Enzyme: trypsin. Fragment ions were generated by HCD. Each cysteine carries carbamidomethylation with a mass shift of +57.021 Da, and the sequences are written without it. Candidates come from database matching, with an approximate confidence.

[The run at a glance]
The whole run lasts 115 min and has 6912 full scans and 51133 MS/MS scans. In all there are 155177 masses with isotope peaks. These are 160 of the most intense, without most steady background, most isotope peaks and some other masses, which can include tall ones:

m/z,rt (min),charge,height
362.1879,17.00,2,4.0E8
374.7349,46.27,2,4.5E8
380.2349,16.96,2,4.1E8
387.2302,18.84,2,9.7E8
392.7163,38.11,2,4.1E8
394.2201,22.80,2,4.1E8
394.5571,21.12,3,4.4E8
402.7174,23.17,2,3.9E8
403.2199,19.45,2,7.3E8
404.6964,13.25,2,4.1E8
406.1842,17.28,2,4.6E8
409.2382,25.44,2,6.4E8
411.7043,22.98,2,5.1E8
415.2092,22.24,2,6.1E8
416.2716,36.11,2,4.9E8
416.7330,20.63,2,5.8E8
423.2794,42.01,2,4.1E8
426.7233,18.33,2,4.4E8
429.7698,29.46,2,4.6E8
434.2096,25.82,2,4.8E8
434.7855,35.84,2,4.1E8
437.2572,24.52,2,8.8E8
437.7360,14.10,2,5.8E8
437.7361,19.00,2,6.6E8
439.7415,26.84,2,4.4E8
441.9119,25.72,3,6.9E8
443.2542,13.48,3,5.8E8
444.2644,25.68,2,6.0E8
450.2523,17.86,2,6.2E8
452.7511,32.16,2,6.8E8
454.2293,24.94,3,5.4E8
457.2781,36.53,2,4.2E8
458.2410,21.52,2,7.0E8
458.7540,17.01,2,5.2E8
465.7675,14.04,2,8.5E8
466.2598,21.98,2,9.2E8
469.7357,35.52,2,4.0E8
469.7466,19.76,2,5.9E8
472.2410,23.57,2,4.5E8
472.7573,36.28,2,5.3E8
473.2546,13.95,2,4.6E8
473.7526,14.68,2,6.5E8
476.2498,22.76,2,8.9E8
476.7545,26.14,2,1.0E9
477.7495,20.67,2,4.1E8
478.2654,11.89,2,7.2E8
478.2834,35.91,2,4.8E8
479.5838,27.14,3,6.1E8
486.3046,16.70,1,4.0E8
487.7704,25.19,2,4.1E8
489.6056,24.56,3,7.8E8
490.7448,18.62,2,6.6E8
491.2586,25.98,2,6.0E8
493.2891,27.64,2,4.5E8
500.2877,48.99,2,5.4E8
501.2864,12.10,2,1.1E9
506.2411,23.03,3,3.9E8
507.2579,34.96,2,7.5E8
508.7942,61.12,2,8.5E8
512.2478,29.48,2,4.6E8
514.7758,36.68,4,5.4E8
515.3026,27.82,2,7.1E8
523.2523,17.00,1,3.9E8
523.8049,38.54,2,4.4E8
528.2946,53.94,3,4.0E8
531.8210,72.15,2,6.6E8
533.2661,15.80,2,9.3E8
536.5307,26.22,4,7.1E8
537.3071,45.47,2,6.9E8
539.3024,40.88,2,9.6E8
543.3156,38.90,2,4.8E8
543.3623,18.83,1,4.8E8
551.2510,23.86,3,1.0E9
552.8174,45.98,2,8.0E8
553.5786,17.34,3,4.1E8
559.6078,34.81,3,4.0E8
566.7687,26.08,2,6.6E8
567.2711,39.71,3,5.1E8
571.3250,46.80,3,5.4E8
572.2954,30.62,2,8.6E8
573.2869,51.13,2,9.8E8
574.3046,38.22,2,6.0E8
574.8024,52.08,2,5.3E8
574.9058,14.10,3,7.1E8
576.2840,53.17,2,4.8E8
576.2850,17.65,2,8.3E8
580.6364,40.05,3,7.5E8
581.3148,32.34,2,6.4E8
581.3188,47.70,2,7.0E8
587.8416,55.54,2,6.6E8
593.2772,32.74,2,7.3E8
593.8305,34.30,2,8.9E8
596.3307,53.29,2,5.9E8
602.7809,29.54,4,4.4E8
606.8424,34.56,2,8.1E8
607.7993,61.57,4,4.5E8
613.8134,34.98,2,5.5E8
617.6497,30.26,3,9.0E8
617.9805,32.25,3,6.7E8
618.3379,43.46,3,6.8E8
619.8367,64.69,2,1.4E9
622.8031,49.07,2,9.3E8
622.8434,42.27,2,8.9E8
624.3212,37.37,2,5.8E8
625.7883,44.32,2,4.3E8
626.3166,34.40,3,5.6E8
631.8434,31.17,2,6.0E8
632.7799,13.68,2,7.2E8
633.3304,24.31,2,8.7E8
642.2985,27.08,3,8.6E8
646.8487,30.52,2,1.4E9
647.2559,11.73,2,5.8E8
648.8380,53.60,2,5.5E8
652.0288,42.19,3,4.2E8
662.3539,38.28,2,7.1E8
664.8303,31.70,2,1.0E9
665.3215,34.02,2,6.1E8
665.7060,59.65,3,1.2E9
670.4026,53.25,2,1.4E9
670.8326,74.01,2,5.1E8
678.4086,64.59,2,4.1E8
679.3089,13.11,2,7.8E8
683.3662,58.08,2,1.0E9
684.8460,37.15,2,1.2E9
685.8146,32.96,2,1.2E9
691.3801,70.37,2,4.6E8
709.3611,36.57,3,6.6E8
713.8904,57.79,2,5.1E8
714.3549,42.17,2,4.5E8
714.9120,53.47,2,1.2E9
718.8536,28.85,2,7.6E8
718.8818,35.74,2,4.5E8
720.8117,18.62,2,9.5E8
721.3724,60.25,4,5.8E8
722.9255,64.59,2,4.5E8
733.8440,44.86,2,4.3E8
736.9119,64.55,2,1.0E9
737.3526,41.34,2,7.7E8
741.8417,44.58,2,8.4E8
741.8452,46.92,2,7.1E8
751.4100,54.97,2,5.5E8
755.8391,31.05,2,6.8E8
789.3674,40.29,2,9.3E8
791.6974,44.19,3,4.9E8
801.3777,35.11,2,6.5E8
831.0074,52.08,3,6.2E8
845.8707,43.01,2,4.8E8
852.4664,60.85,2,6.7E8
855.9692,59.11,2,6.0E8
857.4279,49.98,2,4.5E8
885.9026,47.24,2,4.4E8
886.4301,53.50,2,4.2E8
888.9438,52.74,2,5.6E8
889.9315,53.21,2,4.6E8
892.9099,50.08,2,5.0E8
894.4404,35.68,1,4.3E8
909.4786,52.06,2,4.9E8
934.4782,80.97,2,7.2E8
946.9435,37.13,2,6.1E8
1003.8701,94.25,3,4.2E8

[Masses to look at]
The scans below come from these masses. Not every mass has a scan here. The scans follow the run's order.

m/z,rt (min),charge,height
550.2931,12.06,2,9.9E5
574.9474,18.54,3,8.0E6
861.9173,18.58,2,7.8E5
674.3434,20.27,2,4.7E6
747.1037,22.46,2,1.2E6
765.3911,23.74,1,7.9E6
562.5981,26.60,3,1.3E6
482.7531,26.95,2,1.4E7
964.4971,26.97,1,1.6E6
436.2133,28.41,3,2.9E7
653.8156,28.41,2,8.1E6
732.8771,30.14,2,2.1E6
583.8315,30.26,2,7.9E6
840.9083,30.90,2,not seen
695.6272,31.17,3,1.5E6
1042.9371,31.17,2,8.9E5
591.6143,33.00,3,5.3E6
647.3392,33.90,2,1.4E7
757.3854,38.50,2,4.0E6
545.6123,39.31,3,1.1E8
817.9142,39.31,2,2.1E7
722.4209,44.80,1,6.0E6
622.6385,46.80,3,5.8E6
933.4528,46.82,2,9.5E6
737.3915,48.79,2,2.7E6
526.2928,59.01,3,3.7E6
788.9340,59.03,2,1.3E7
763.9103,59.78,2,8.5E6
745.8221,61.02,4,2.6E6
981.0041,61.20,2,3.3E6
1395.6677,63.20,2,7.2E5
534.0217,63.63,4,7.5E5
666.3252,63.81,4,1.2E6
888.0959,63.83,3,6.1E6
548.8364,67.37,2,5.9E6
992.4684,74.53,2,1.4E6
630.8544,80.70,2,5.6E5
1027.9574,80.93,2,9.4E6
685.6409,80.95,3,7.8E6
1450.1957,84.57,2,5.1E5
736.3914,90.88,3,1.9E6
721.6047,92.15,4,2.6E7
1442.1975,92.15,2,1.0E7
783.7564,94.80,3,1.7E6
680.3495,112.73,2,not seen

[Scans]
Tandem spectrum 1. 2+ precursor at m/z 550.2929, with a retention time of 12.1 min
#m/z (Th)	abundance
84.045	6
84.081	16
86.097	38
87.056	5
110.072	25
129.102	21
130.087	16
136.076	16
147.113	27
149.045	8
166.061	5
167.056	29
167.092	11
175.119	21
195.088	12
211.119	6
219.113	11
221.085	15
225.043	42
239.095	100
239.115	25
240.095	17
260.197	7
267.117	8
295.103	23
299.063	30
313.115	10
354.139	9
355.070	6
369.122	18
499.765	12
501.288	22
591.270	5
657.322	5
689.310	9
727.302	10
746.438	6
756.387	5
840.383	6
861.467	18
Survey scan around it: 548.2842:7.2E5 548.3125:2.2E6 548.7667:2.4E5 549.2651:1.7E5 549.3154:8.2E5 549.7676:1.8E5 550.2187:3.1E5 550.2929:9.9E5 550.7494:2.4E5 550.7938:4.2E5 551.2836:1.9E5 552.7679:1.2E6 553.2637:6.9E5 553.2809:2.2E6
Plausible peptides: {"THDTSGGALLK": "99%"}
Labelled peaks: 147.113 [y1], 260.197 [y2], 746.438 [y8], 861.467 [y9], 499.765 [y10 2+], 239.115 [b2], 354.139 [b3], 727.302 [b8], 840.383 [b9], 129.102 [y1-H2O], 130.087 [y1-NH3], 211.119 [a2], 84.081 [K-NH3 immonium], 86.097 [L/I immonium], 110.072 [H immonium]

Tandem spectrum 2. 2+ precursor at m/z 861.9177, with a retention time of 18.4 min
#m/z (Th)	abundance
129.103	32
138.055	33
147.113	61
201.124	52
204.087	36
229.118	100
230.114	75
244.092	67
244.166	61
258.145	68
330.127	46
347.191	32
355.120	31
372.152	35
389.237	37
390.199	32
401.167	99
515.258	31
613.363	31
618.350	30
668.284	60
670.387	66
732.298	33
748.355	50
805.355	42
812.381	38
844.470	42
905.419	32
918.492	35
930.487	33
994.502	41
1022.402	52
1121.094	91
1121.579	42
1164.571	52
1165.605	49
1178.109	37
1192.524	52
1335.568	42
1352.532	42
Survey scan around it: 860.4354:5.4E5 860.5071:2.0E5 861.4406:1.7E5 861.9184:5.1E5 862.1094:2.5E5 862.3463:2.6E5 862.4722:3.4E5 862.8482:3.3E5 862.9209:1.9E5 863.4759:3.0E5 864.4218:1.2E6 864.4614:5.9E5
Plausible peptides: {"VEACVNDQHGPQIQK": "99%"}
Labelled peaks: 147.113 [y1], 613.363 [y5], 670.387 [y6], 1164.571 [y10], 812.381 [y14 2+], 229.118 [b2], 1335.568 [b12], 668.284 [b12 2+], 129.103 [y1-H2O], 258.145 [y2-NH3], 918.492 [y8-NH3], 201.124 [a2]

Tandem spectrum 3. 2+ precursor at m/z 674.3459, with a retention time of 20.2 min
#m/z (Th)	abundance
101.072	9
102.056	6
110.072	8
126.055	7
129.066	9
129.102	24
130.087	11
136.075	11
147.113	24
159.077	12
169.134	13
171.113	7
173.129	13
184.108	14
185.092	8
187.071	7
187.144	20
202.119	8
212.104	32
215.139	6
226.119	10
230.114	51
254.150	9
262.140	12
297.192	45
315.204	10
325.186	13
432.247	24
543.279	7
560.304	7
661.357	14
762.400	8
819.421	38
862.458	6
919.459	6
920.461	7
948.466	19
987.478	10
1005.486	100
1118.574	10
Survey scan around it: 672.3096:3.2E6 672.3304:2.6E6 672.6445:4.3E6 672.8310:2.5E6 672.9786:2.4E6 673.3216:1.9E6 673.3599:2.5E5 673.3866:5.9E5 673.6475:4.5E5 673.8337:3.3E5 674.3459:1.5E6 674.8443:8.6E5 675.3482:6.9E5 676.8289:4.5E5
Plausible peptides: {"AGTIGEGTTQGLDK": "99%"}
Labelled peaks: 147.113 [y1], 262.140 [y2], 432.247 [y4], 560.304 [y5], 661.357 [y6], 762.400 [y7], 819.421 [y8], 948.466 [y9], 1005.486 [y10], 1118.574 [y11], 129.066 [b2], 230.114 [b3], 129.102 [y1-H2O], 130.087 [y1-NH3], 543.279 [y5-NH3], 987.478 [y10-H2O], 212.104 [b3-H2O], 325.186 [b4-H2O], 101.072 [a2], 202.119 [a3], 159.077 [int. GT], 171.113 [int. IG], 187.071 [int. GE], 187.144 [int. TI-CO], 215.139 [int. TI], 102.056 [E immonium]

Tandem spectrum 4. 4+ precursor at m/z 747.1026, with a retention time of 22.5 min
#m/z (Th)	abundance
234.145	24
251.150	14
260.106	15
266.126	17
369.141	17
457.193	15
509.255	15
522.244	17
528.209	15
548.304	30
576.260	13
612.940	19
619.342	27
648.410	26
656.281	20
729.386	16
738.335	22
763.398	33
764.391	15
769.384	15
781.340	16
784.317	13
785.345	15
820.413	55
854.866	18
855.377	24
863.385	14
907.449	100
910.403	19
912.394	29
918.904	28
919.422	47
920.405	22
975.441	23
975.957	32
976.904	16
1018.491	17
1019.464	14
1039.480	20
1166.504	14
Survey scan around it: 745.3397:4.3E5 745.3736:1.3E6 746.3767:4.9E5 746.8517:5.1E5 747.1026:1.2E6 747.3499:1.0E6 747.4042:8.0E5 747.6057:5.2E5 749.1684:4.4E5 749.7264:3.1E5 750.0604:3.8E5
Plausible peptides: {"MQMHQQQQFQQHQQLQSGGSASNLSK as its M+1 isotope": "98%"}
Labelled peaks: 234.145 [y2], 548.304 [y5], 619.342 [y6], 763.398 [y8], 820.413 [y9], 907.449 [y10], 260.106 [b2], 528.209 [b4], 784.317 [b6], 912.394 [b7], 854.866 [b13 2+], 918.904 [b14 2+], 612.940 [b14 3+], 975.441 [b15 2+], 1039.480 [b16 2+], 1018.491 [y11-NH3], 509.255 [y11-H2O 2+], 910.403 [b14-NH3 2+], 266.126 [int. HQ], 522.244 [int. HQQQ]

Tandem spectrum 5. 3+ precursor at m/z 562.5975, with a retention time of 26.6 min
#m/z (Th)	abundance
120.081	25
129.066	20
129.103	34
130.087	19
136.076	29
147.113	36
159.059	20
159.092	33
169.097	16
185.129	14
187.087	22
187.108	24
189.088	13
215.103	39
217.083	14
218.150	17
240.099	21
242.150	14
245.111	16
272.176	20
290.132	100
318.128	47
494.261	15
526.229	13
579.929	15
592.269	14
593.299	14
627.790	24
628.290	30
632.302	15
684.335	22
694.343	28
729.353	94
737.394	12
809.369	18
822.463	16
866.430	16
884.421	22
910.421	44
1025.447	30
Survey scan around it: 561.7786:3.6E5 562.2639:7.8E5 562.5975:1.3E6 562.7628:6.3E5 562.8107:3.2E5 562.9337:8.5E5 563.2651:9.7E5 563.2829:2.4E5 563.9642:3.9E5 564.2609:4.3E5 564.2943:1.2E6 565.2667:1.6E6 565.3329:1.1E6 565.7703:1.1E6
Plausible peptides: {"MWIATSEHPGDQNAK as its M+1 isotope": "99%"}
Labelled peaks: 147.113 [y1], 218.150 [y2], 632.302 [y6], 729.353 [y7], 592.269 [y11 2+], 627.790 [y12 2+], 684.335 [y13 2+], 318.128 [b2], 129.103 [y1-H2O], 130.087 [y1-NH3], 290.132 [a2], 185.129 [int. IA], 189.088 [int. TS], 217.083 [int. SE], 159.092 [W immonium], 628.290 [y12 2+ isotope]

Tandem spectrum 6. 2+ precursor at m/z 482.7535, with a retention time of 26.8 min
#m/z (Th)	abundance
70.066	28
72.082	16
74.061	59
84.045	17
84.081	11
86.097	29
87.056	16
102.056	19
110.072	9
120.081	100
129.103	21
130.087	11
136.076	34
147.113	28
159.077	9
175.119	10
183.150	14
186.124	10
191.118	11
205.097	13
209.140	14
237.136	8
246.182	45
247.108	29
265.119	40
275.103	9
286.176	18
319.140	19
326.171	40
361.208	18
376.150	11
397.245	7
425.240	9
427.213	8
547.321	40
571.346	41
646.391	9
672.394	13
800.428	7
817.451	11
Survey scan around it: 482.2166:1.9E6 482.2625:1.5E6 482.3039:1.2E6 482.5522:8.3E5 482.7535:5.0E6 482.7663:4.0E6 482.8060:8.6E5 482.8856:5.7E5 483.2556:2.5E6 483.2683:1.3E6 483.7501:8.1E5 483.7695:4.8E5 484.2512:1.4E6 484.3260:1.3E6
Plausible peptides: {"EYTPIDVK": "99%"}
Labelled peaks: 147.113 [y1], 246.182 [y2], 361.208 [y3], 571.346 [y5], 286.176 [y5 2+], 672.394 [y6], 129.103 [y1-H2O], 130.087 [y1-NH3], 817.451 [y7-H2O], 275.103 [b2-H2O], 376.150 [b3-H2O], 102.056 [a1], 265.119 [a2], 326.171 [int. PID], 425.240 [int. PIDV], 70.066 [P immonium], 72.082 [V immonium], 74.061 [T immonium], 84.045 [E-H2O immonium], 84.081 [K-NH3 immonium], 86.097 [L/I immonium], 136.076 [Y immonium]

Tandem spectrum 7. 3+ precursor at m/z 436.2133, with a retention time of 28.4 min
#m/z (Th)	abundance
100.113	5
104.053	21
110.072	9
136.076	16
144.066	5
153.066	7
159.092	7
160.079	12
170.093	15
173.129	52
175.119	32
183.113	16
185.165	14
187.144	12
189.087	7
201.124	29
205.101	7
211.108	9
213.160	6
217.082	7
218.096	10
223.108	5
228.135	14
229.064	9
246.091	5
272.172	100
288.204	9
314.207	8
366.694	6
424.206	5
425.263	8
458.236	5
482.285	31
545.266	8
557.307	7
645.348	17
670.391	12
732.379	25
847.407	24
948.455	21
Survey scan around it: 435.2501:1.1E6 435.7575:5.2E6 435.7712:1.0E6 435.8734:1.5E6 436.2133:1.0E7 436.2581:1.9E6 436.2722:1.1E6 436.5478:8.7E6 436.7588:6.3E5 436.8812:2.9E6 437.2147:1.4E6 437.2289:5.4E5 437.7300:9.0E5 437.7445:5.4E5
Plausible peptides: {"LNMTDSYGHIR": "99%"}
Labelled peaks: 175.119 [y1], 288.204 [y2], 425.263 [y3], 482.285 [y4], 645.348 [y5], 732.379 [y6], 366.694 [y6 2+], 847.407 [y7], 424.206 [y7 2+], 948.455 [y8], 228.135 [b2], 211.108 [b2-NH3], 104.053 [M immonium], 110.072 [H immonium], 136.076 [Y immonium]
Likely also present: SLLVADPR, 2+, precursor 435.76. Ions: 201.124 [b2], 272.172 [y2], 314.207 [b3], 458.236 [y4], 557.307 [y5], 670.391 [y6]

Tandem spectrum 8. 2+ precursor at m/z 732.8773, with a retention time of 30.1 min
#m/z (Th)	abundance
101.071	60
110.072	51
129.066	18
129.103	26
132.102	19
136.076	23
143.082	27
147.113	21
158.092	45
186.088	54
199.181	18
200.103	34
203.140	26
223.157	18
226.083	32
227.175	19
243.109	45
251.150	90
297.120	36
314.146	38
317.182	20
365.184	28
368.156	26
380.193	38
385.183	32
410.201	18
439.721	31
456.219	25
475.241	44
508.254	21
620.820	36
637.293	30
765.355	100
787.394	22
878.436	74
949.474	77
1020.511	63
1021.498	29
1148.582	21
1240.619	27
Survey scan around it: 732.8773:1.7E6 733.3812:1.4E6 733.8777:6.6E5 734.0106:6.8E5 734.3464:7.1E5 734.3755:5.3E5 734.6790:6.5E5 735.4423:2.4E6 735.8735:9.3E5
Plausible peptides: {"LHEQEQIAAQNAL": "99%"}
Labelled peaks: 132.102 [y1], 203.140 [y2], 317.182 [y3], 251.150 [b2], 380.193 [b3], 508.254 [b4], 637.293 [b5], 765.355 [b6], 878.436 [b7], 439.721 [b7 2+], 949.474 [b8], 475.241 [b8 2+], 1020.511 [b9], 223.157 [a2], 143.082 [int. AA], 158.092 [int. NA-CO], 186.088 [int. NA], 200.103 [int. AQ], 243.109 [int. QN], 314.146 [int. AQN], 385.183 [int. AAQN], 101.071 [Q immonium], 110.072 [H immonium]

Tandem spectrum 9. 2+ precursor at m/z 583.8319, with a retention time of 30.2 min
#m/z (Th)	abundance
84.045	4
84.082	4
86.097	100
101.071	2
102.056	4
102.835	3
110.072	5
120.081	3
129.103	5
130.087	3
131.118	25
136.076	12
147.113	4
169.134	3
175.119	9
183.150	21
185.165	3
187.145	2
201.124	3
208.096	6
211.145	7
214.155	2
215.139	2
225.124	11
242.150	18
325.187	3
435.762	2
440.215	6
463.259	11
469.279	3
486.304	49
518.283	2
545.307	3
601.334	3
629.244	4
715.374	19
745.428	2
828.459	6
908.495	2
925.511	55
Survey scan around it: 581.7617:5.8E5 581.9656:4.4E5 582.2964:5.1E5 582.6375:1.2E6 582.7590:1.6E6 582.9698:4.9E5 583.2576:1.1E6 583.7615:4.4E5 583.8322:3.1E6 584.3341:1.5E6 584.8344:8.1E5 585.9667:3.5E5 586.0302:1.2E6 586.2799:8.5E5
Plausible peptides: {"IQPINDPTLR": "99%"}
Labelled peaks: 175.119 [y1], 486.304 [y4], 601.334 [y5], 715.374 [y6], 828.459 [y7], 925.511 [y8], 463.259 [y8 2+], 242.150 [b2], 469.279 [y4-NH3], 518.283 [y9-H2O 2+], 225.124 [b2-NH3], 214.155 [a2], 183.150 [int. PI-CO], 187.145 [int. TL-CO], 211.145 [int. PI], 215.139 [int. TL], 325.187 [int. PIN], 440.215 [int. PIND], 84.045 [Q-NH3 immonium], 86.097 [L/I immonium], 101.071 [Q immonium]

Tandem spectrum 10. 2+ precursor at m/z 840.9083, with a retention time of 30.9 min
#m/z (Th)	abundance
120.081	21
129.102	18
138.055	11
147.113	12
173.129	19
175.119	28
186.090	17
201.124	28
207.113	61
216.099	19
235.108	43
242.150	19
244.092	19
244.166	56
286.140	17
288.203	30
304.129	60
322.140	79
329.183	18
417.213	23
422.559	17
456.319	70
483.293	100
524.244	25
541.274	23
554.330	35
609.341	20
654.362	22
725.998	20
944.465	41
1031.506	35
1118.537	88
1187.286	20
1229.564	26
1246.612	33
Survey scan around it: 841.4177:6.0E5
Plausible peptides: {"SFSLQSSSSSEAPAAPK": "99%"}
Labelled peaks: 147.113 [y1], 244.166 [y2], 483.293 [y5], 554.330 [y6], 944.465 [y10], 1031.506 [y11], 1118.537 [y12], 235.108 [b2], 322.140 [b3], 129.102 [y1-H2O], 1229.564 [y13-NH3], 304.129 [b3-H2O], 417.213 [b4-H2O], 207.113 [a2], 173.129 [int. SL-CO], 201.124 [int. SL], 216.099 [int. QS], 242.150 [int. LQ], 329.183 [int. SLQ], 120.081 [F immonium]

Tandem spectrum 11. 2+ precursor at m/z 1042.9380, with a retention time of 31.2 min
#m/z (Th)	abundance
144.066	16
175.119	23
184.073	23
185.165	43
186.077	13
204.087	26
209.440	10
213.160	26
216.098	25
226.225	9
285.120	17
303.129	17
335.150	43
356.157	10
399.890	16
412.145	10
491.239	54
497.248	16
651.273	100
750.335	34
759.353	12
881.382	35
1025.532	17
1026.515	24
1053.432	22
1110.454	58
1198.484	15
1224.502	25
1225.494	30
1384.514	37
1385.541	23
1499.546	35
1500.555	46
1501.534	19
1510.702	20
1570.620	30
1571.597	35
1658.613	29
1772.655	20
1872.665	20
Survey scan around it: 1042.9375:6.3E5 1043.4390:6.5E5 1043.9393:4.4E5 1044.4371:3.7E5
Plausible peptides: {"IVTNSADCNGGDMVCGVCR": "99%"}
Labelled peaks: 175.119 [y1], 335.150 [y2], 491.239 [y4], 651.273 [y5], 750.335 [y6], 881.382 [y7], 1053.432 [y9], 1110.454 [y10], 1224.502 [y11], 1384.514 [y12], 1499.546 [y13], 213.160 [b2], 185.165 [a2], 216.098 [int. TN], 285.120 [int. TNS-H2O], 303.129 [int. TNS], 1500.555 [y13 isotope]

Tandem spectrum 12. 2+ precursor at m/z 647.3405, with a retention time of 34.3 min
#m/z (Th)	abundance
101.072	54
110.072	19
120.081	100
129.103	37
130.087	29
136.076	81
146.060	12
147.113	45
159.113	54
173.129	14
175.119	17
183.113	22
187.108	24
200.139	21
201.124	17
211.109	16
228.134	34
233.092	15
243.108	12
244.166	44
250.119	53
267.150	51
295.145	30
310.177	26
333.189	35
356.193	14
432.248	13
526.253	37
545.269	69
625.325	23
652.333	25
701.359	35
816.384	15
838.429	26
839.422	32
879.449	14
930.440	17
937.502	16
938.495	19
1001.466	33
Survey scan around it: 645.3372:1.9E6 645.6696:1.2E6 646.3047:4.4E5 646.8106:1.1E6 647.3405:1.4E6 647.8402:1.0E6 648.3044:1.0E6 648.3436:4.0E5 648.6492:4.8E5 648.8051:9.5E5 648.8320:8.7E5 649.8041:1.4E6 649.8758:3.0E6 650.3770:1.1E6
Plausible peptides: {"INSDSSFSVPIK": "40%"}
Labelled peaks: 147.113 [y1], 228.134 [b2], 129.103 [y1-H2O], 130.087 [y1-NH3], 211.109 [b2-NH3], 200.139 [a2], 120.081 [F immonium]

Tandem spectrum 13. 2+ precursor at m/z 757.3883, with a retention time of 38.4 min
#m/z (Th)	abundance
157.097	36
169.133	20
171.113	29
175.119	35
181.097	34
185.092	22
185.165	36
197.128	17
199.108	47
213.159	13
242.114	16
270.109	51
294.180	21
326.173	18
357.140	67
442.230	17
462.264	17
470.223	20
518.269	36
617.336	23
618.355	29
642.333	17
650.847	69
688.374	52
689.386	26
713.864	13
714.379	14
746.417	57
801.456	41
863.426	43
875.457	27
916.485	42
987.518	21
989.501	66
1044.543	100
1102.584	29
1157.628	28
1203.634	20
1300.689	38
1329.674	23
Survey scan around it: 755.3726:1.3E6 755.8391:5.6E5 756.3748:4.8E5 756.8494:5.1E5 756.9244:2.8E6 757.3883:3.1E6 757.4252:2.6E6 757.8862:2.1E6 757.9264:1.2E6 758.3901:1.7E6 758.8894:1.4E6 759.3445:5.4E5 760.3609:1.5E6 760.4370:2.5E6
Plausible peptides: {"SPGDLGADIAVGSAQR": "99%"}
Labelled peaks: 175.119 [y1], 518.269 [y5], 617.336 [y6], 688.374 [y7], 801.456 [y8], 916.485 [y9], 987.518 [y10], 1044.543 [y11], 1157.628 [y12], 1329.674 [y14], 713.864 [y15 2+], 185.092 [b2], 242.114 [b3], 357.140 [b4], 470.223 [b5], 157.097 [a2], 442.230 [a5], 171.113 [int. LG], 270.109 [int. PGD]
Likely also present: IVPTINEGAGVVTSR, 2+, precursor 756.92. Ions: 213.159 [b2], 462.264 [y4], 618.355 [y6], 746.417 [y8], 875.457 [y9], 989.501 [y10], 1102.584 [y11], 1203.634 [y12], 1300.689 [y13]

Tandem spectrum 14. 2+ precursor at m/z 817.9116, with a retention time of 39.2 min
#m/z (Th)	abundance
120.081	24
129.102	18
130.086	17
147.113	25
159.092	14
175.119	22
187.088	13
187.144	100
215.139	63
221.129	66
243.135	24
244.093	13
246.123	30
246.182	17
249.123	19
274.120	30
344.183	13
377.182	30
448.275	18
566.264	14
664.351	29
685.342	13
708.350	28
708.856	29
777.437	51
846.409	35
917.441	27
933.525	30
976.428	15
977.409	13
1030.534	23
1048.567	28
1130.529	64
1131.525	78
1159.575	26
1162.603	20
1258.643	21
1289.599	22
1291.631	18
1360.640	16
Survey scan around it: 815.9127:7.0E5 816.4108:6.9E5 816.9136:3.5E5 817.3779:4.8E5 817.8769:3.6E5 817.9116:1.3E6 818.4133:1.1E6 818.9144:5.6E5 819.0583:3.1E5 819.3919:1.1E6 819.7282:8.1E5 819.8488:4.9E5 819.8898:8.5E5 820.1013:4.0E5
Plausible peptides: {"TFQVELAHGYNEVK": "99%"}
Labelled peaks: 147.113 [y1], 246.182 [y2], 846.409 [y7], 917.441 [y8], 1030.534 [y9], 1159.575 [y10], 1258.643 [y11], 249.123 [b2], 377.182 [b3], 129.102 [y1-H2O], 130.086 [y1-NH3], 685.342 [y12-NH3 2+], 221.129 [a2], 120.081 [F immonium]

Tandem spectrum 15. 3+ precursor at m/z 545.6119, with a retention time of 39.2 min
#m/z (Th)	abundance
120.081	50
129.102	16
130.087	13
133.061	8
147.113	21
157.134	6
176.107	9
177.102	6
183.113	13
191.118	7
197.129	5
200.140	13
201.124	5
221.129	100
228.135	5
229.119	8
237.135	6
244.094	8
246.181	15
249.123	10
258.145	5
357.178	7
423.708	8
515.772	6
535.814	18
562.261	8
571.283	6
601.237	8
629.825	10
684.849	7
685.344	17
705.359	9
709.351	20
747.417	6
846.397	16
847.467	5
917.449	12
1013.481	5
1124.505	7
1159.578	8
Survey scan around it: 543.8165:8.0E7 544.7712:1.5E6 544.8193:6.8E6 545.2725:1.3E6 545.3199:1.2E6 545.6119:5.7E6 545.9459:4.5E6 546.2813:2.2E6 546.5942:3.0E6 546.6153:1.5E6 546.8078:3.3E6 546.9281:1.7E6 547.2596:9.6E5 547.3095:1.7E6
Same neutral mass as scan 14, in a different charge state and at about the same time. The peaks in common include that scan's b2, y1, y2, y8 and y10.
Plausible peptides: {"TFQVELAHGYNEVK": "99%"}
Labelled peaks: 147.113 [y1], 246.181 [y2], 709.351 [y6], 423.708 [y7 2+], 917.449 [y8], 515.772 [y9 2+], 1159.578 [y10], 629.825 [y11 2+], 249.123 [b2], 129.102 [y1-H2O], 130.087 [y1-NH3], 571.283 [y10-H2O 2+], 684.849 [y12-H2O 2+], 685.344 [y12-NH3 2+], 221.129 [a2], 200.140 [int. QV-CO], 201.124 [int. VE-CO], 228.135 [int. QV], 229.119 [int. VE], 244.094 [int. NE], 357.178 [int. QVE], 120.081 [F immonium]

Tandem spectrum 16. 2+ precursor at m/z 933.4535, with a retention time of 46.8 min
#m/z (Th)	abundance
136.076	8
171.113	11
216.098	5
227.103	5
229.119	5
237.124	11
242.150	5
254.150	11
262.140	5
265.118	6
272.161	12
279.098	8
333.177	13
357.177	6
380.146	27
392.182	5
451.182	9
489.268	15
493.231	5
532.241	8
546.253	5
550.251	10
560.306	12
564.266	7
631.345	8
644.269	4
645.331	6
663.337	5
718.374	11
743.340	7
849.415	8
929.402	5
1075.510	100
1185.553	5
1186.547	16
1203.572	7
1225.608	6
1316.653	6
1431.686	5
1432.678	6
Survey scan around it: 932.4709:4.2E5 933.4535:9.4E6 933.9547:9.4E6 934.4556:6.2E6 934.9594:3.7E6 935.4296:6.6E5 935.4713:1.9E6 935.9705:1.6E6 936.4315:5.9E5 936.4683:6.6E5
Plausible peptides: {"VATYDLQPEMSAAGVADK": "99%"}
Labelled peaks: 262.140 [y2], 333.177 [y3], 489.268 [y5], 560.306 [y6], 631.345 [y7], 718.374 [y8], 849.415 [y9], 1075.510 [y11], 1203.572 [y12], 1316.653 [y13], 1431.686 [y14], 171.113 [b2], 272.161 [b3], 550.251 [b5], 663.337 [b6], 1185.553 [y12-H2O], 1186.547 [y12-NH3], 254.150 [b3-H2O], 532.241 [b5-H2O], 645.331 [b6-H2O], 227.103 [int. PE], 229.119 [int. DL], 237.124 [int. TY-CO], 242.150 [int. LQ], 265.118 [int. TY], 279.098 [int. YD], 357.177 [int. DLQ], 380.146 [int. TYD], 392.182 [int. YDL], 451.182 [int. ATYD], 493.231 [int. TYDL], 136.076 [Y immonium], 1432.678 [y14 isotope]

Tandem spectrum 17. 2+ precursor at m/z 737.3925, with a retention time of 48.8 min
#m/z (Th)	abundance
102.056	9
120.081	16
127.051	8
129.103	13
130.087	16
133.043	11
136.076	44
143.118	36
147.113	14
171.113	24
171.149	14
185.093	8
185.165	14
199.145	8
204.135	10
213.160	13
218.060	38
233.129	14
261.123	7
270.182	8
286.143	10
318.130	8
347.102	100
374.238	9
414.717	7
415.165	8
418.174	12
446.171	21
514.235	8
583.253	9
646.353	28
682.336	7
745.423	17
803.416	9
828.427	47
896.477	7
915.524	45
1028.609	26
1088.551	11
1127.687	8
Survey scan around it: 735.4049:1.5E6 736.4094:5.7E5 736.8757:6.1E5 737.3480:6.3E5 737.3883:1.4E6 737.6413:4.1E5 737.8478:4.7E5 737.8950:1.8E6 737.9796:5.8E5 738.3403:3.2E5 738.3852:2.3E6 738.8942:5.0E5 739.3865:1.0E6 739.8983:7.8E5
Plausible peptides: {"CGEVLGLVGTNGIGK": "99%"}
Labelled peaks: 147.113 [y1], 204.135 [y2], 374.238 [y4], 646.353 [y7], 745.423 [y8], 915.524 [y10], 1028.609 [y11], 1127.687 [y12], 218.060 [b2], 347.102 [b3], 446.171 [b4], 828.427 [b8], 129.103 [y1-H2O], 130.087 [y1-NH3], 133.043 [a1], 418.174 [a4], 143.118 [int. LG-CO], 171.113 [int. LG], 185.165 [int. VL-CO], 213.160 [int. VL], 270.182 [int. VLG], 286.143 [int. GEV], 102.056 [E immonium]

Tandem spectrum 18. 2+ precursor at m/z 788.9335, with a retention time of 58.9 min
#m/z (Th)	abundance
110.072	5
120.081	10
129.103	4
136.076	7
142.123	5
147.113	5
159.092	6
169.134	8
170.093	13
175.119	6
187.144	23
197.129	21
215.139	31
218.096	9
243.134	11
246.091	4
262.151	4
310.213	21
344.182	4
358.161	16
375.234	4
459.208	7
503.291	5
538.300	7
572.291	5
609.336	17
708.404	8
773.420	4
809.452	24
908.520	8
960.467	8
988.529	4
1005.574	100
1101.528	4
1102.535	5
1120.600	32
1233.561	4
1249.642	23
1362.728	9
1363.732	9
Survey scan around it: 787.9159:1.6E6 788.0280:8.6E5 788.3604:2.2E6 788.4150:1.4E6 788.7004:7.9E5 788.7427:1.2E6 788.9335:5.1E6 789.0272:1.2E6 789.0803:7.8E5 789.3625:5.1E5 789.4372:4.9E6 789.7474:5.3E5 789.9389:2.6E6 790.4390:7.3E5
Plausible peptides: {"LTLEDPVTVAYISR": "99%"}
Labelled peaks: 175.119 [y1], 262.151 [y2], 375.234 [y3], 538.300 [y4], 609.336 [y5], 708.404 [y6], 809.452 [y7], 908.520 [y8], 1005.574 [y9], 503.291 [y9 2+], 1120.600 [y10], 1249.642 [y11], 1362.728 [y12], 215.139 [b2], 572.291 [b5], 197.129 [b2-H2O], 310.213 [b3-H2O], 187.144 [a2], 243.134 [int. LE], 344.182 [int. TLE], 358.161 [int. LED], 459.208 [int. TLED], 136.076 [Y immonium], 1363.732 [y12 isotope]

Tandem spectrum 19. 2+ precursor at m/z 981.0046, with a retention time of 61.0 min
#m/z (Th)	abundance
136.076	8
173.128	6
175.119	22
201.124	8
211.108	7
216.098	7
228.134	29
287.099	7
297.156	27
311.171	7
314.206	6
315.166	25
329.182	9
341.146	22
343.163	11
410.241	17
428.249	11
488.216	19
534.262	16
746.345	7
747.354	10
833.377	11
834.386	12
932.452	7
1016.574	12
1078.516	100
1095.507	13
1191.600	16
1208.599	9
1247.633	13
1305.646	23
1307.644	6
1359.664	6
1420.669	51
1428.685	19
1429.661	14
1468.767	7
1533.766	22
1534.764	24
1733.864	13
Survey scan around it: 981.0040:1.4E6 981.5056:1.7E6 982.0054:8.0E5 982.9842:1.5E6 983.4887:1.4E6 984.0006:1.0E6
Plausible peptides: no reliable match

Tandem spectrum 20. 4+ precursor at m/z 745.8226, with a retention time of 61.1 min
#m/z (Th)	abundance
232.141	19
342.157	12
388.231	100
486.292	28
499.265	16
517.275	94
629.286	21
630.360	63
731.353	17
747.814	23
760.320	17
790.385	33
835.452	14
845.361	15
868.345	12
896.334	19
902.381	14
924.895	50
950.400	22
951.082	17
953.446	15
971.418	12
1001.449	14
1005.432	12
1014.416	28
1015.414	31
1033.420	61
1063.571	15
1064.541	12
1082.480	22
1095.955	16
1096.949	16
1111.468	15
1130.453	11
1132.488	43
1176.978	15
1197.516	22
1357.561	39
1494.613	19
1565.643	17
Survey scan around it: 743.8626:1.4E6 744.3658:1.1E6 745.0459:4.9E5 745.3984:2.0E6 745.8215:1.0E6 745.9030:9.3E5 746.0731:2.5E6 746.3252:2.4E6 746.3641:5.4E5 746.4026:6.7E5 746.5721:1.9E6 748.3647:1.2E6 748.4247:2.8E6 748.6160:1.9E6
Plausible peptides: {"MGVFGHMSGEVPWAHCDEYCLEGVGR": "99%"}
Labelled peaks: 232.141 [y2], 388.231 [y4], 517.275 [y5], 630.360 [y6], 790.385 [y7], 953.446 [y8], 1082.480 [y9], 1197.516 [y10], 1357.561 [y11], 1494.613 [y12], 747.814 [y12 2+], 1565.643 [y13], 924.895 [y15 2+], 950.400 [y25 3+], 629.286 [b6], 760.320 [b7], 1033.420 [b10], 1132.488 [b11], 1014.416 [b18 2+], 1095.955 [b19 2+], 499.265 [y5-H2O], 1015.414 [b10-H2O], 1005.432 [a10], 342.157 [int. FGH]

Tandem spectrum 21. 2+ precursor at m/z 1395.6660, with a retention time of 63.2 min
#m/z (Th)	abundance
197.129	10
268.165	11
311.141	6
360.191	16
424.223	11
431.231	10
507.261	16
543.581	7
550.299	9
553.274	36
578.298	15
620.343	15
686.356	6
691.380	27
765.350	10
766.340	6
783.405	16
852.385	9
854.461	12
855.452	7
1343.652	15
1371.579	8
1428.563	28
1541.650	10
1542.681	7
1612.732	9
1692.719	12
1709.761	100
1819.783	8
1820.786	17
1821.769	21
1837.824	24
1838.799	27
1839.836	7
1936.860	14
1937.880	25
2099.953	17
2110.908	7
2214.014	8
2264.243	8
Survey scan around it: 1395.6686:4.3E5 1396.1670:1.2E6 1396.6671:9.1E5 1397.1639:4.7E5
Plausible peptides: {"APVYFIYVQPAIGSGCNTSPDSAGYR": "99%"}
Labelled peaks: 553.274 [y5], 765.350 [y7], 852.385 [y8], 1371.579 [y13], 1428.563 [y14], 1541.650 [y15], 1612.732 [y16], 1709.761 [y17], 1837.824 [y18], 1936.860 [y19], 2099.953 [y20], 268.165 [b3], 431.231 [b4], 578.298 [b5], 691.380 [b6], 854.461 [b7], 1692.719 [y17-NH3], 1819.783 [y18-H2O], 1820.786 [y18-NH3], 550.299 [a5], 197.129 [int. PV], 311.141 [int. YF], 360.191 [int. PVY], 424.223 [int. YFI], 507.261 [int. PVYF], 620.343 [int. PVYFI], 783.405 [int. PVYFIY], 1937.880 [y19 isotope]

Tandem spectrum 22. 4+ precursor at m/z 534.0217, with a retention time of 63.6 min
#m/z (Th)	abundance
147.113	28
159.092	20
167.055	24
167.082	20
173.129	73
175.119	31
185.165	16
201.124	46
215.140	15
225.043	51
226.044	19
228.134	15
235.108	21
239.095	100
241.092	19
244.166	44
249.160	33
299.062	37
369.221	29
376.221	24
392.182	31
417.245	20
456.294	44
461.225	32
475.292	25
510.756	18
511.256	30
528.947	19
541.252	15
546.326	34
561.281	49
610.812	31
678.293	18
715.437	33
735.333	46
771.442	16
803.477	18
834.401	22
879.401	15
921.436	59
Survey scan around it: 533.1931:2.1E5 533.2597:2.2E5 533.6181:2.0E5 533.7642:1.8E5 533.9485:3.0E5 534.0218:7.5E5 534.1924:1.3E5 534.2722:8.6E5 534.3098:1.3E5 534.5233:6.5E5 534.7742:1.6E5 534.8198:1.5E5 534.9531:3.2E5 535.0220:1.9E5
Plausible peptides: {"YLDFFGGIVTVSVGHCHPK": "99%"}
Labelled peaks: 147.113 [y1], 244.166 [y2], 541.252 [y4], 735.333 [y6], 834.401 [y7], 921.436 [y8], 461.225 [y8 2+], 510.756 [y9 2+], 561.281 [y10 2+], 610.812 [y11 2+], 392.182 [b3], 249.160 [a2], 228.134 [int. GGI]

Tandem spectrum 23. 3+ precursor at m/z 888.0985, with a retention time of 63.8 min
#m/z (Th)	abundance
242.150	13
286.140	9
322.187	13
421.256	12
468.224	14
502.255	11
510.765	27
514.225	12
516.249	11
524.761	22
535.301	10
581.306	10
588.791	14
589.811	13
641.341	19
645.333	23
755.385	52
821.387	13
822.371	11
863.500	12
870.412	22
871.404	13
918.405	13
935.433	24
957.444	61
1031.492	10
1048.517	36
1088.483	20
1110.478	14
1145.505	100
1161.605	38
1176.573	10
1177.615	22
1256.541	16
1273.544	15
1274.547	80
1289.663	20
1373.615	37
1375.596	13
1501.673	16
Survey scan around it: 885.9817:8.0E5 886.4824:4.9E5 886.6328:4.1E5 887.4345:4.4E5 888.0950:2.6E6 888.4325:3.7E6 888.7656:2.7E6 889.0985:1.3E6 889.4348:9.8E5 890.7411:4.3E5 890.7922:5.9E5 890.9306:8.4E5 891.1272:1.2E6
Plausible peptides: {"IGNNDIGHNLLQVEGMSDNGYVFR": "99%"}
Labelled peaks: 322.187 [y2], 421.256 [y3], 641.341 [y5], 755.385 [y6], 870.412 [y7], 957.444 [y8], 1088.483 [y9], 1145.505 [y10], 1274.547 [y11], 1373.615 [y12], 1501.673 [y13], 514.225 [b5], 821.387 [b8], 935.433 [b9], 468.224 [b9 2+], 1048.517 [b10], 524.761 [b10 2+], 1161.605 [b11], 581.306 [b11 2+], 1289.663 [b12], 645.333 [b12 2+], 1256.541 [y11-H2O], 918.405 [b9-NH3], 1031.492 [b10-NH3], 516.249 [b10-NH3 2+], 242.150 [int. LQ], 286.140 [int. DIG]
Likely also present: LTLHDVAIDQALVYSSDSNCAELK, 3+, precursor 888.11. Ions: 863.500 [b8], 1110.478 [y10], 1177.615 [b11], 1273.544 [y11]

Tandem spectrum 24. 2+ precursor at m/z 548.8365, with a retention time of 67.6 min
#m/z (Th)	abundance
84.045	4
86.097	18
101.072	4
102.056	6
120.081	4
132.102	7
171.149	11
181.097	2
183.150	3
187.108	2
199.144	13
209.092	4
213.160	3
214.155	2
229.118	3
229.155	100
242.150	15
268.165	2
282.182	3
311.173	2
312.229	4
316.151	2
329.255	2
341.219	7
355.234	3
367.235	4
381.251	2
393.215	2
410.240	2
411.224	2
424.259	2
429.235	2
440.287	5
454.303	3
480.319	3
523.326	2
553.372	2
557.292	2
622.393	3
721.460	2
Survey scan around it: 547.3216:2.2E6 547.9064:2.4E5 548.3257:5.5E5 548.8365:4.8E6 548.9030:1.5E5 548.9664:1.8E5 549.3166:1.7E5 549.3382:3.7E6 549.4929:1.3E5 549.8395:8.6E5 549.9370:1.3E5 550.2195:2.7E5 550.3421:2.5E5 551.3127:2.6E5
Plausible peptides: {"VVLQLSVEPL": "99%"}
Labelled peaks: 132.102 [y1], 229.155 [y2], 199.144 [b2], 312.229 [b3], 440.287 [b4], 553.372 [b5], 622.393 [b6-H2O], 721.460 [b7-H2O], 171.149 [a2], 187.108 [int. SV], 213.160 [int. VL], 214.155 [int. LQ-CO], 229.118 [int. VE], 242.150 [int. LQ], 316.151 [int. SVE], 341.219 [int. VLQ], 355.234 [int. LQL], 429.235 [int. LSVE], 454.303 [int. VLQL], 84.045 [E-H2O immonium], 86.097 [L/I immonium], 101.072 [Q immonium], 102.056 [E immonium]

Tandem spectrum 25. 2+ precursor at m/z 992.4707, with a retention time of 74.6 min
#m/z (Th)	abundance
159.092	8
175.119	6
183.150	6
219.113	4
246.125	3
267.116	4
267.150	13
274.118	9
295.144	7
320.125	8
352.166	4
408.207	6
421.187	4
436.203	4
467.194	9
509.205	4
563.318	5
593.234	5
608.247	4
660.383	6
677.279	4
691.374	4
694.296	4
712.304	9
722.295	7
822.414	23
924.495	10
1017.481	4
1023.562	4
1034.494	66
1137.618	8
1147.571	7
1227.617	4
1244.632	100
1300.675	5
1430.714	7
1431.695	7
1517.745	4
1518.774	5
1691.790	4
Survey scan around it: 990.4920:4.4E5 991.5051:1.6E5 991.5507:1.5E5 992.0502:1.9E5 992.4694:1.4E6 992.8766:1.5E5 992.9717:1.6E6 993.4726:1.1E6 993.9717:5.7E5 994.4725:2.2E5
Plausible peptides: {"FFGDSWPIPDMQTSSLR": "99%"}
Labelled peaks: 175.119 [y1], 563.318 [y5], 691.374 [y6], 822.414 [y7], 1034.494 [y9], 1147.571 [y10], 1244.632 [y11], 1430.714 [y12], 1517.745 [y13], 295.144 [b2], 352.166 [b3], 467.194 [b4], 722.295 [b6-H2O], 267.150 [a2], 246.125 [int. SW-CO], 274.118 [int. SW], 320.125 [int. FGD], 159.092 [W immonium]

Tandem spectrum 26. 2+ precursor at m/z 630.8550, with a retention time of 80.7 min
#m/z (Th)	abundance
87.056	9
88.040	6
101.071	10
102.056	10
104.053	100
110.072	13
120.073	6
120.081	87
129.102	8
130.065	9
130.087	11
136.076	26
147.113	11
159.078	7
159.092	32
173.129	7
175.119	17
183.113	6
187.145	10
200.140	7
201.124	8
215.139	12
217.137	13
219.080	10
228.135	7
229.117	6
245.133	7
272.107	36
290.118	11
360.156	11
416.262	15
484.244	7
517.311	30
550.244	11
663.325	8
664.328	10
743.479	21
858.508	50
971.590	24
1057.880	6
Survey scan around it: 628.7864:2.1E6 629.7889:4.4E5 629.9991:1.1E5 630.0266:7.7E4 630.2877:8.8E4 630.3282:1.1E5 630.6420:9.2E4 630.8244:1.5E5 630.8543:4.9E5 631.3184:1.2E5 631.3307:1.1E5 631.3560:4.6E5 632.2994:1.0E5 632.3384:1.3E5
Plausible peptides: {"ASMLDLLTAVAR": "99%"}
Labelled peaks: 175.119 [y1], 416.262 [y4], 517.311 [y5], 743.479 [y7], 858.508 [y8], 971.590 [y9], 159.078 [b2], 290.118 [b3], 272.107 [b3-H2O], 187.145 [int. LT-CO], 201.124 [int. LD-CO], 215.139 [int. LT], 217.137 [int. ML-CO], 219.080 [int. SM], 229.117 [int. LD], 245.133 [int. ML], 88.040 [D immonium], 104.053 [M immonium]

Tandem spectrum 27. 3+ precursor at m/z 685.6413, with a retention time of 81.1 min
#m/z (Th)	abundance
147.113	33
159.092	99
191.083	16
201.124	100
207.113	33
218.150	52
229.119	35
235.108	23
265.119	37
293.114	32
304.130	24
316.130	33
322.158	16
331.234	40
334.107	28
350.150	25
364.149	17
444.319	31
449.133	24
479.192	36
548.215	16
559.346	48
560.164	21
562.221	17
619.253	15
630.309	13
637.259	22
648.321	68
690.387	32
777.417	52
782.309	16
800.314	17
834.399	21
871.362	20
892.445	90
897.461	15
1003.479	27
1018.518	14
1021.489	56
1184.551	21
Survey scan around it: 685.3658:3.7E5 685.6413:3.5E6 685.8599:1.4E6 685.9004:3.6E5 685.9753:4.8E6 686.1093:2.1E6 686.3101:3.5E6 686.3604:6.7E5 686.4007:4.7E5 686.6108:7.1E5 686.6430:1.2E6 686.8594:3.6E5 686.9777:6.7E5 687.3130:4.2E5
Plausible peptides: {"ASYWEYAYEDSMDLLAK": "99%"}
Labelled peaks: 147.113 [y1], 218.150 [y2], 331.234 [y3], 444.319 [y4], 559.346 [y5], 690.387 [y6], 777.417 [y7], 892.445 [y8], 1021.489 [y9], 1184.551 [y10], 637.259 [b5], 871.362 [b7], 201.124 [y2-NH3], 1003.479 [y9-H2O], 304.130 [b3-H2O], 619.253 [b5-H2O], 782.309 [b6-H2O], 207.113 [int. YA-CO], 229.119 [int. DL], 235.108 [int. YA], 265.119 [int. EY-CO], 293.114 [int. EY], 316.130 [int. WE], 322.158 [int. YW-CO], 334.107 [int. DSM], 350.150 [int. YW], 364.149 [int. EYA], 449.133 [int. DSMD], 479.192 [int. YWE], 159.092 [W immonium]

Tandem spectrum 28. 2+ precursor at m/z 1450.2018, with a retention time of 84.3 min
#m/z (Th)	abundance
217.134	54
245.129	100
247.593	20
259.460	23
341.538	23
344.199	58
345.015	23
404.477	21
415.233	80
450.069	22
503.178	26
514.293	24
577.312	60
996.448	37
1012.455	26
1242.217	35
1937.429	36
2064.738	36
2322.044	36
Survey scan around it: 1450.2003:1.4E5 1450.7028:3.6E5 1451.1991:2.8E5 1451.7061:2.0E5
Plausible peptides: {"AVPFVPISGFNGDNMLEVSSNM(+15.99)PWFK": "35%", "AVPFVPISGFNGDNM(+15.99)LEVSSNMPWFK": "25%"}
The peaks do not settle the modification site.
Labelled peaks (top candidate): 577.312 [y4], 1012.455 [y8], 415.233 [b4], 514.293 [b5], 344.199 [int. VPF]

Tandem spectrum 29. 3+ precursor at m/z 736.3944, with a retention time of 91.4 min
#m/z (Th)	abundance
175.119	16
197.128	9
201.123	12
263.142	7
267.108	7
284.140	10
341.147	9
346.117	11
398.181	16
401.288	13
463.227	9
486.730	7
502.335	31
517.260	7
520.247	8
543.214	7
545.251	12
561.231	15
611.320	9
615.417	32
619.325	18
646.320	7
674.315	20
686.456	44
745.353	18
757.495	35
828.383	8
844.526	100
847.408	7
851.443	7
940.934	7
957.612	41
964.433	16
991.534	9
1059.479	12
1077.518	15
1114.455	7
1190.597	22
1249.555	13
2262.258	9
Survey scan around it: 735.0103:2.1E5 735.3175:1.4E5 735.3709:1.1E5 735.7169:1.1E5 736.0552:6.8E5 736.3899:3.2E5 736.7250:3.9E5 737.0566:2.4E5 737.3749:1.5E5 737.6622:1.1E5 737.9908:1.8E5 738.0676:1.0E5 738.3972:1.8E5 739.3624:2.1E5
Plausible peptides: no confident match
Part of the spectrum fits: GPDAGYIATSGCVLSAALTLIR, 3+, precursor 736.06. Ions: 175.119 [y1], 341.147 [b4], 401.288 [y3], 502.335 [y4], 561.231 [b6], 615.417 [y5], 674.315 [b7], 686.456 [y6], 745.353 [b8], 757.495 [y7], 844.526 [y8], 957.612 [y9], 1249.555 [b13]

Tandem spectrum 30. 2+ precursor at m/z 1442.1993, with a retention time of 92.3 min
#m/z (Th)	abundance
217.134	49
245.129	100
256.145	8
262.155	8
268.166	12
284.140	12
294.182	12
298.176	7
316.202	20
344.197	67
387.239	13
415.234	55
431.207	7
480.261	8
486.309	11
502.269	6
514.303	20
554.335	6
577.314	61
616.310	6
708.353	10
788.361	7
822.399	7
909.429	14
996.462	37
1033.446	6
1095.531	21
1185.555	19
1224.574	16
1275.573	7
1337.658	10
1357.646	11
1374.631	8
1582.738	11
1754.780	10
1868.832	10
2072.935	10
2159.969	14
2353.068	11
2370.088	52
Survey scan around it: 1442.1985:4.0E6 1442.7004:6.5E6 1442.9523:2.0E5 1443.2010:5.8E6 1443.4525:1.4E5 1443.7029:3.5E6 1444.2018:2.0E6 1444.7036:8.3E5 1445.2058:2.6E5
Plausible peptides: {"AVPFVPISGFNGDNMLEVSSNMPWFK": "99%"}
Labelled peaks: 294.182 [y2], 480.261 [y3], 577.314 [y4], 708.353 [y5], 822.399 [y6], 909.429 [y7], 996.462 [y8], 1095.531 [y9], 1224.574 [y10], 1337.658 [y11], 1582.738 [y13], 1754.780 [y15], 1868.832 [y16], 2072.935 [y18], 2159.969 [y19], 2370.088 [y21], 1185.555 [y21 2+], 268.166 [b3], 415.234 [b4], 514.303 [b5], 2353.068 [y21-NH3], 387.239 [a4], 486.309 [a5], 217.134 [int. PF-CO], 245.129 [int. PF], 256.145 [int. PW-CO], 284.140 [int. PW], 298.176 [int. PIS], 344.197 [int. VPF], 431.207 [int. PWF], 502.269 [int. PISGF], 554.335 [int. PFVPI], 616.310 [int. PISGFN]

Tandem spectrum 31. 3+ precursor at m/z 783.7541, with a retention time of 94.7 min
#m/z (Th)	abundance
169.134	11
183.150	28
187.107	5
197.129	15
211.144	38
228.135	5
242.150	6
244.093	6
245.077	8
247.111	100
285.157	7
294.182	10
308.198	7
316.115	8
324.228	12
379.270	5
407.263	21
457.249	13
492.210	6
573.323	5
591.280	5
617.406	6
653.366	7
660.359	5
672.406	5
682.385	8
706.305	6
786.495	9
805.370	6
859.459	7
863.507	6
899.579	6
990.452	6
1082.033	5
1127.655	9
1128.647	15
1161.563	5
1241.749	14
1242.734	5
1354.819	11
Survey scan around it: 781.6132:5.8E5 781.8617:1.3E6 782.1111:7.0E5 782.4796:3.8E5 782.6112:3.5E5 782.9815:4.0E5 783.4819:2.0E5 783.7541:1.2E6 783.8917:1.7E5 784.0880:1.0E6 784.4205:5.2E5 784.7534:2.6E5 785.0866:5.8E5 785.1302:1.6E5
Plausible peptides: unknown

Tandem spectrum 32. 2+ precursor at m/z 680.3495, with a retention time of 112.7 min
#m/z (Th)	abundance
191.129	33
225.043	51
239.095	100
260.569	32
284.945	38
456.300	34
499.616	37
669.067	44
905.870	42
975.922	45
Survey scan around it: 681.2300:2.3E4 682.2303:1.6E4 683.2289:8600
Plausible peptides: {"M(+15.99)IPTCREPLAR": "60%"}
Labelled peaks: 456.300 [y4]

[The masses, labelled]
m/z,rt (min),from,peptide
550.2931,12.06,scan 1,THDTSGGALLK
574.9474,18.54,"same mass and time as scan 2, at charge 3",VEACVNDQHGPQIQK
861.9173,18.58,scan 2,VEACVNDQHGPQIQK
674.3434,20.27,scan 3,AGTIGEGTTQGLDK
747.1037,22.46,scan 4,MQMHQQQQFQQHQQLQSGGSASNLSK as its M+1 isotope
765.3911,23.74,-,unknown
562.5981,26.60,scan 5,MWIATSEHPGDQNAK as its M+1 isotope
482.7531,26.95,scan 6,EYTPIDVK
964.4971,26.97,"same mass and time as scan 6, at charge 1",EYTPIDVK
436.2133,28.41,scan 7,LNMTDSYGHIR
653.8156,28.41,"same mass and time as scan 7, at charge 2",LNMTDSYGHIR
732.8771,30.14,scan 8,LHEQEQIAAQNAL
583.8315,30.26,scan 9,IQPINDPTLR
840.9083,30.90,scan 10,SFSLQSSSSSEAPAAPK
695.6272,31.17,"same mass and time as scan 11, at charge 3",IVTNSADCNGGDMVCGVCR
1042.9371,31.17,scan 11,IVTNSADCNGGDMVCGVCR
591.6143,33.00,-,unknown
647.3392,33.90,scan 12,INSDSSFSVPIK (only a guess)
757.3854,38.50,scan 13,SPGDLGADIAVGSAQR
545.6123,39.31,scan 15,TFQVELAHGYNEVK
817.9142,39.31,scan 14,TFQVELAHGYNEVK
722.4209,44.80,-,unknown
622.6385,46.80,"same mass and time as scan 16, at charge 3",VATYDLQPEMSAAGVADK
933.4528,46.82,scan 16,VATYDLQPEMSAAGVADK
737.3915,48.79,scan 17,CGEVLGLVGTNGIGK
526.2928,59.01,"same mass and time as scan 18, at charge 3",LTLEDPVTVAYISR
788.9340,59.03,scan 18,LTLEDPVTVAYISR
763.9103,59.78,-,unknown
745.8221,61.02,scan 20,MGVFGHMSGEVPWAHCDEYCLEGVGR
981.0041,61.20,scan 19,unknown
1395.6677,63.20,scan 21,APVYFIYVQPAIGSGCNTSPDSAGYR
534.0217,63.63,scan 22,YLDFFGGIVTVSVGHCHPK
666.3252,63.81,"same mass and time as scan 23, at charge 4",IGNNDIGHNLLQVEGMSDNGYVFR
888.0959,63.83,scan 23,IGNNDIGHNLLQVEGMSDNGYVFR
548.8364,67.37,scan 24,VVLQLSVEPL
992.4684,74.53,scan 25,FFGDSWPIPDMQTSSLR
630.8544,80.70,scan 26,ASMLDLLTAVAR
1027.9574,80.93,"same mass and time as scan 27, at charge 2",ASYWEYAYEDSMDLLAK
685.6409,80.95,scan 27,ASYWEYAYEDSMDLLAK
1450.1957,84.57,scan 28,AVPFVPISGFNGDNMLEVSSNM(+15.99)PWFK (only a guess)
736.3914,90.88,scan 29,unknown
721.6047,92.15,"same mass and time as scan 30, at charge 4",AVPFVPISGFNGDNMLEVSSNMPWFK
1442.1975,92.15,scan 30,AVPFVPISGFNGDNMLEVSSNMPWFK
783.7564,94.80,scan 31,unknown
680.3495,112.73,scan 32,M(+15.99)IPTCREPLAR (uncertain)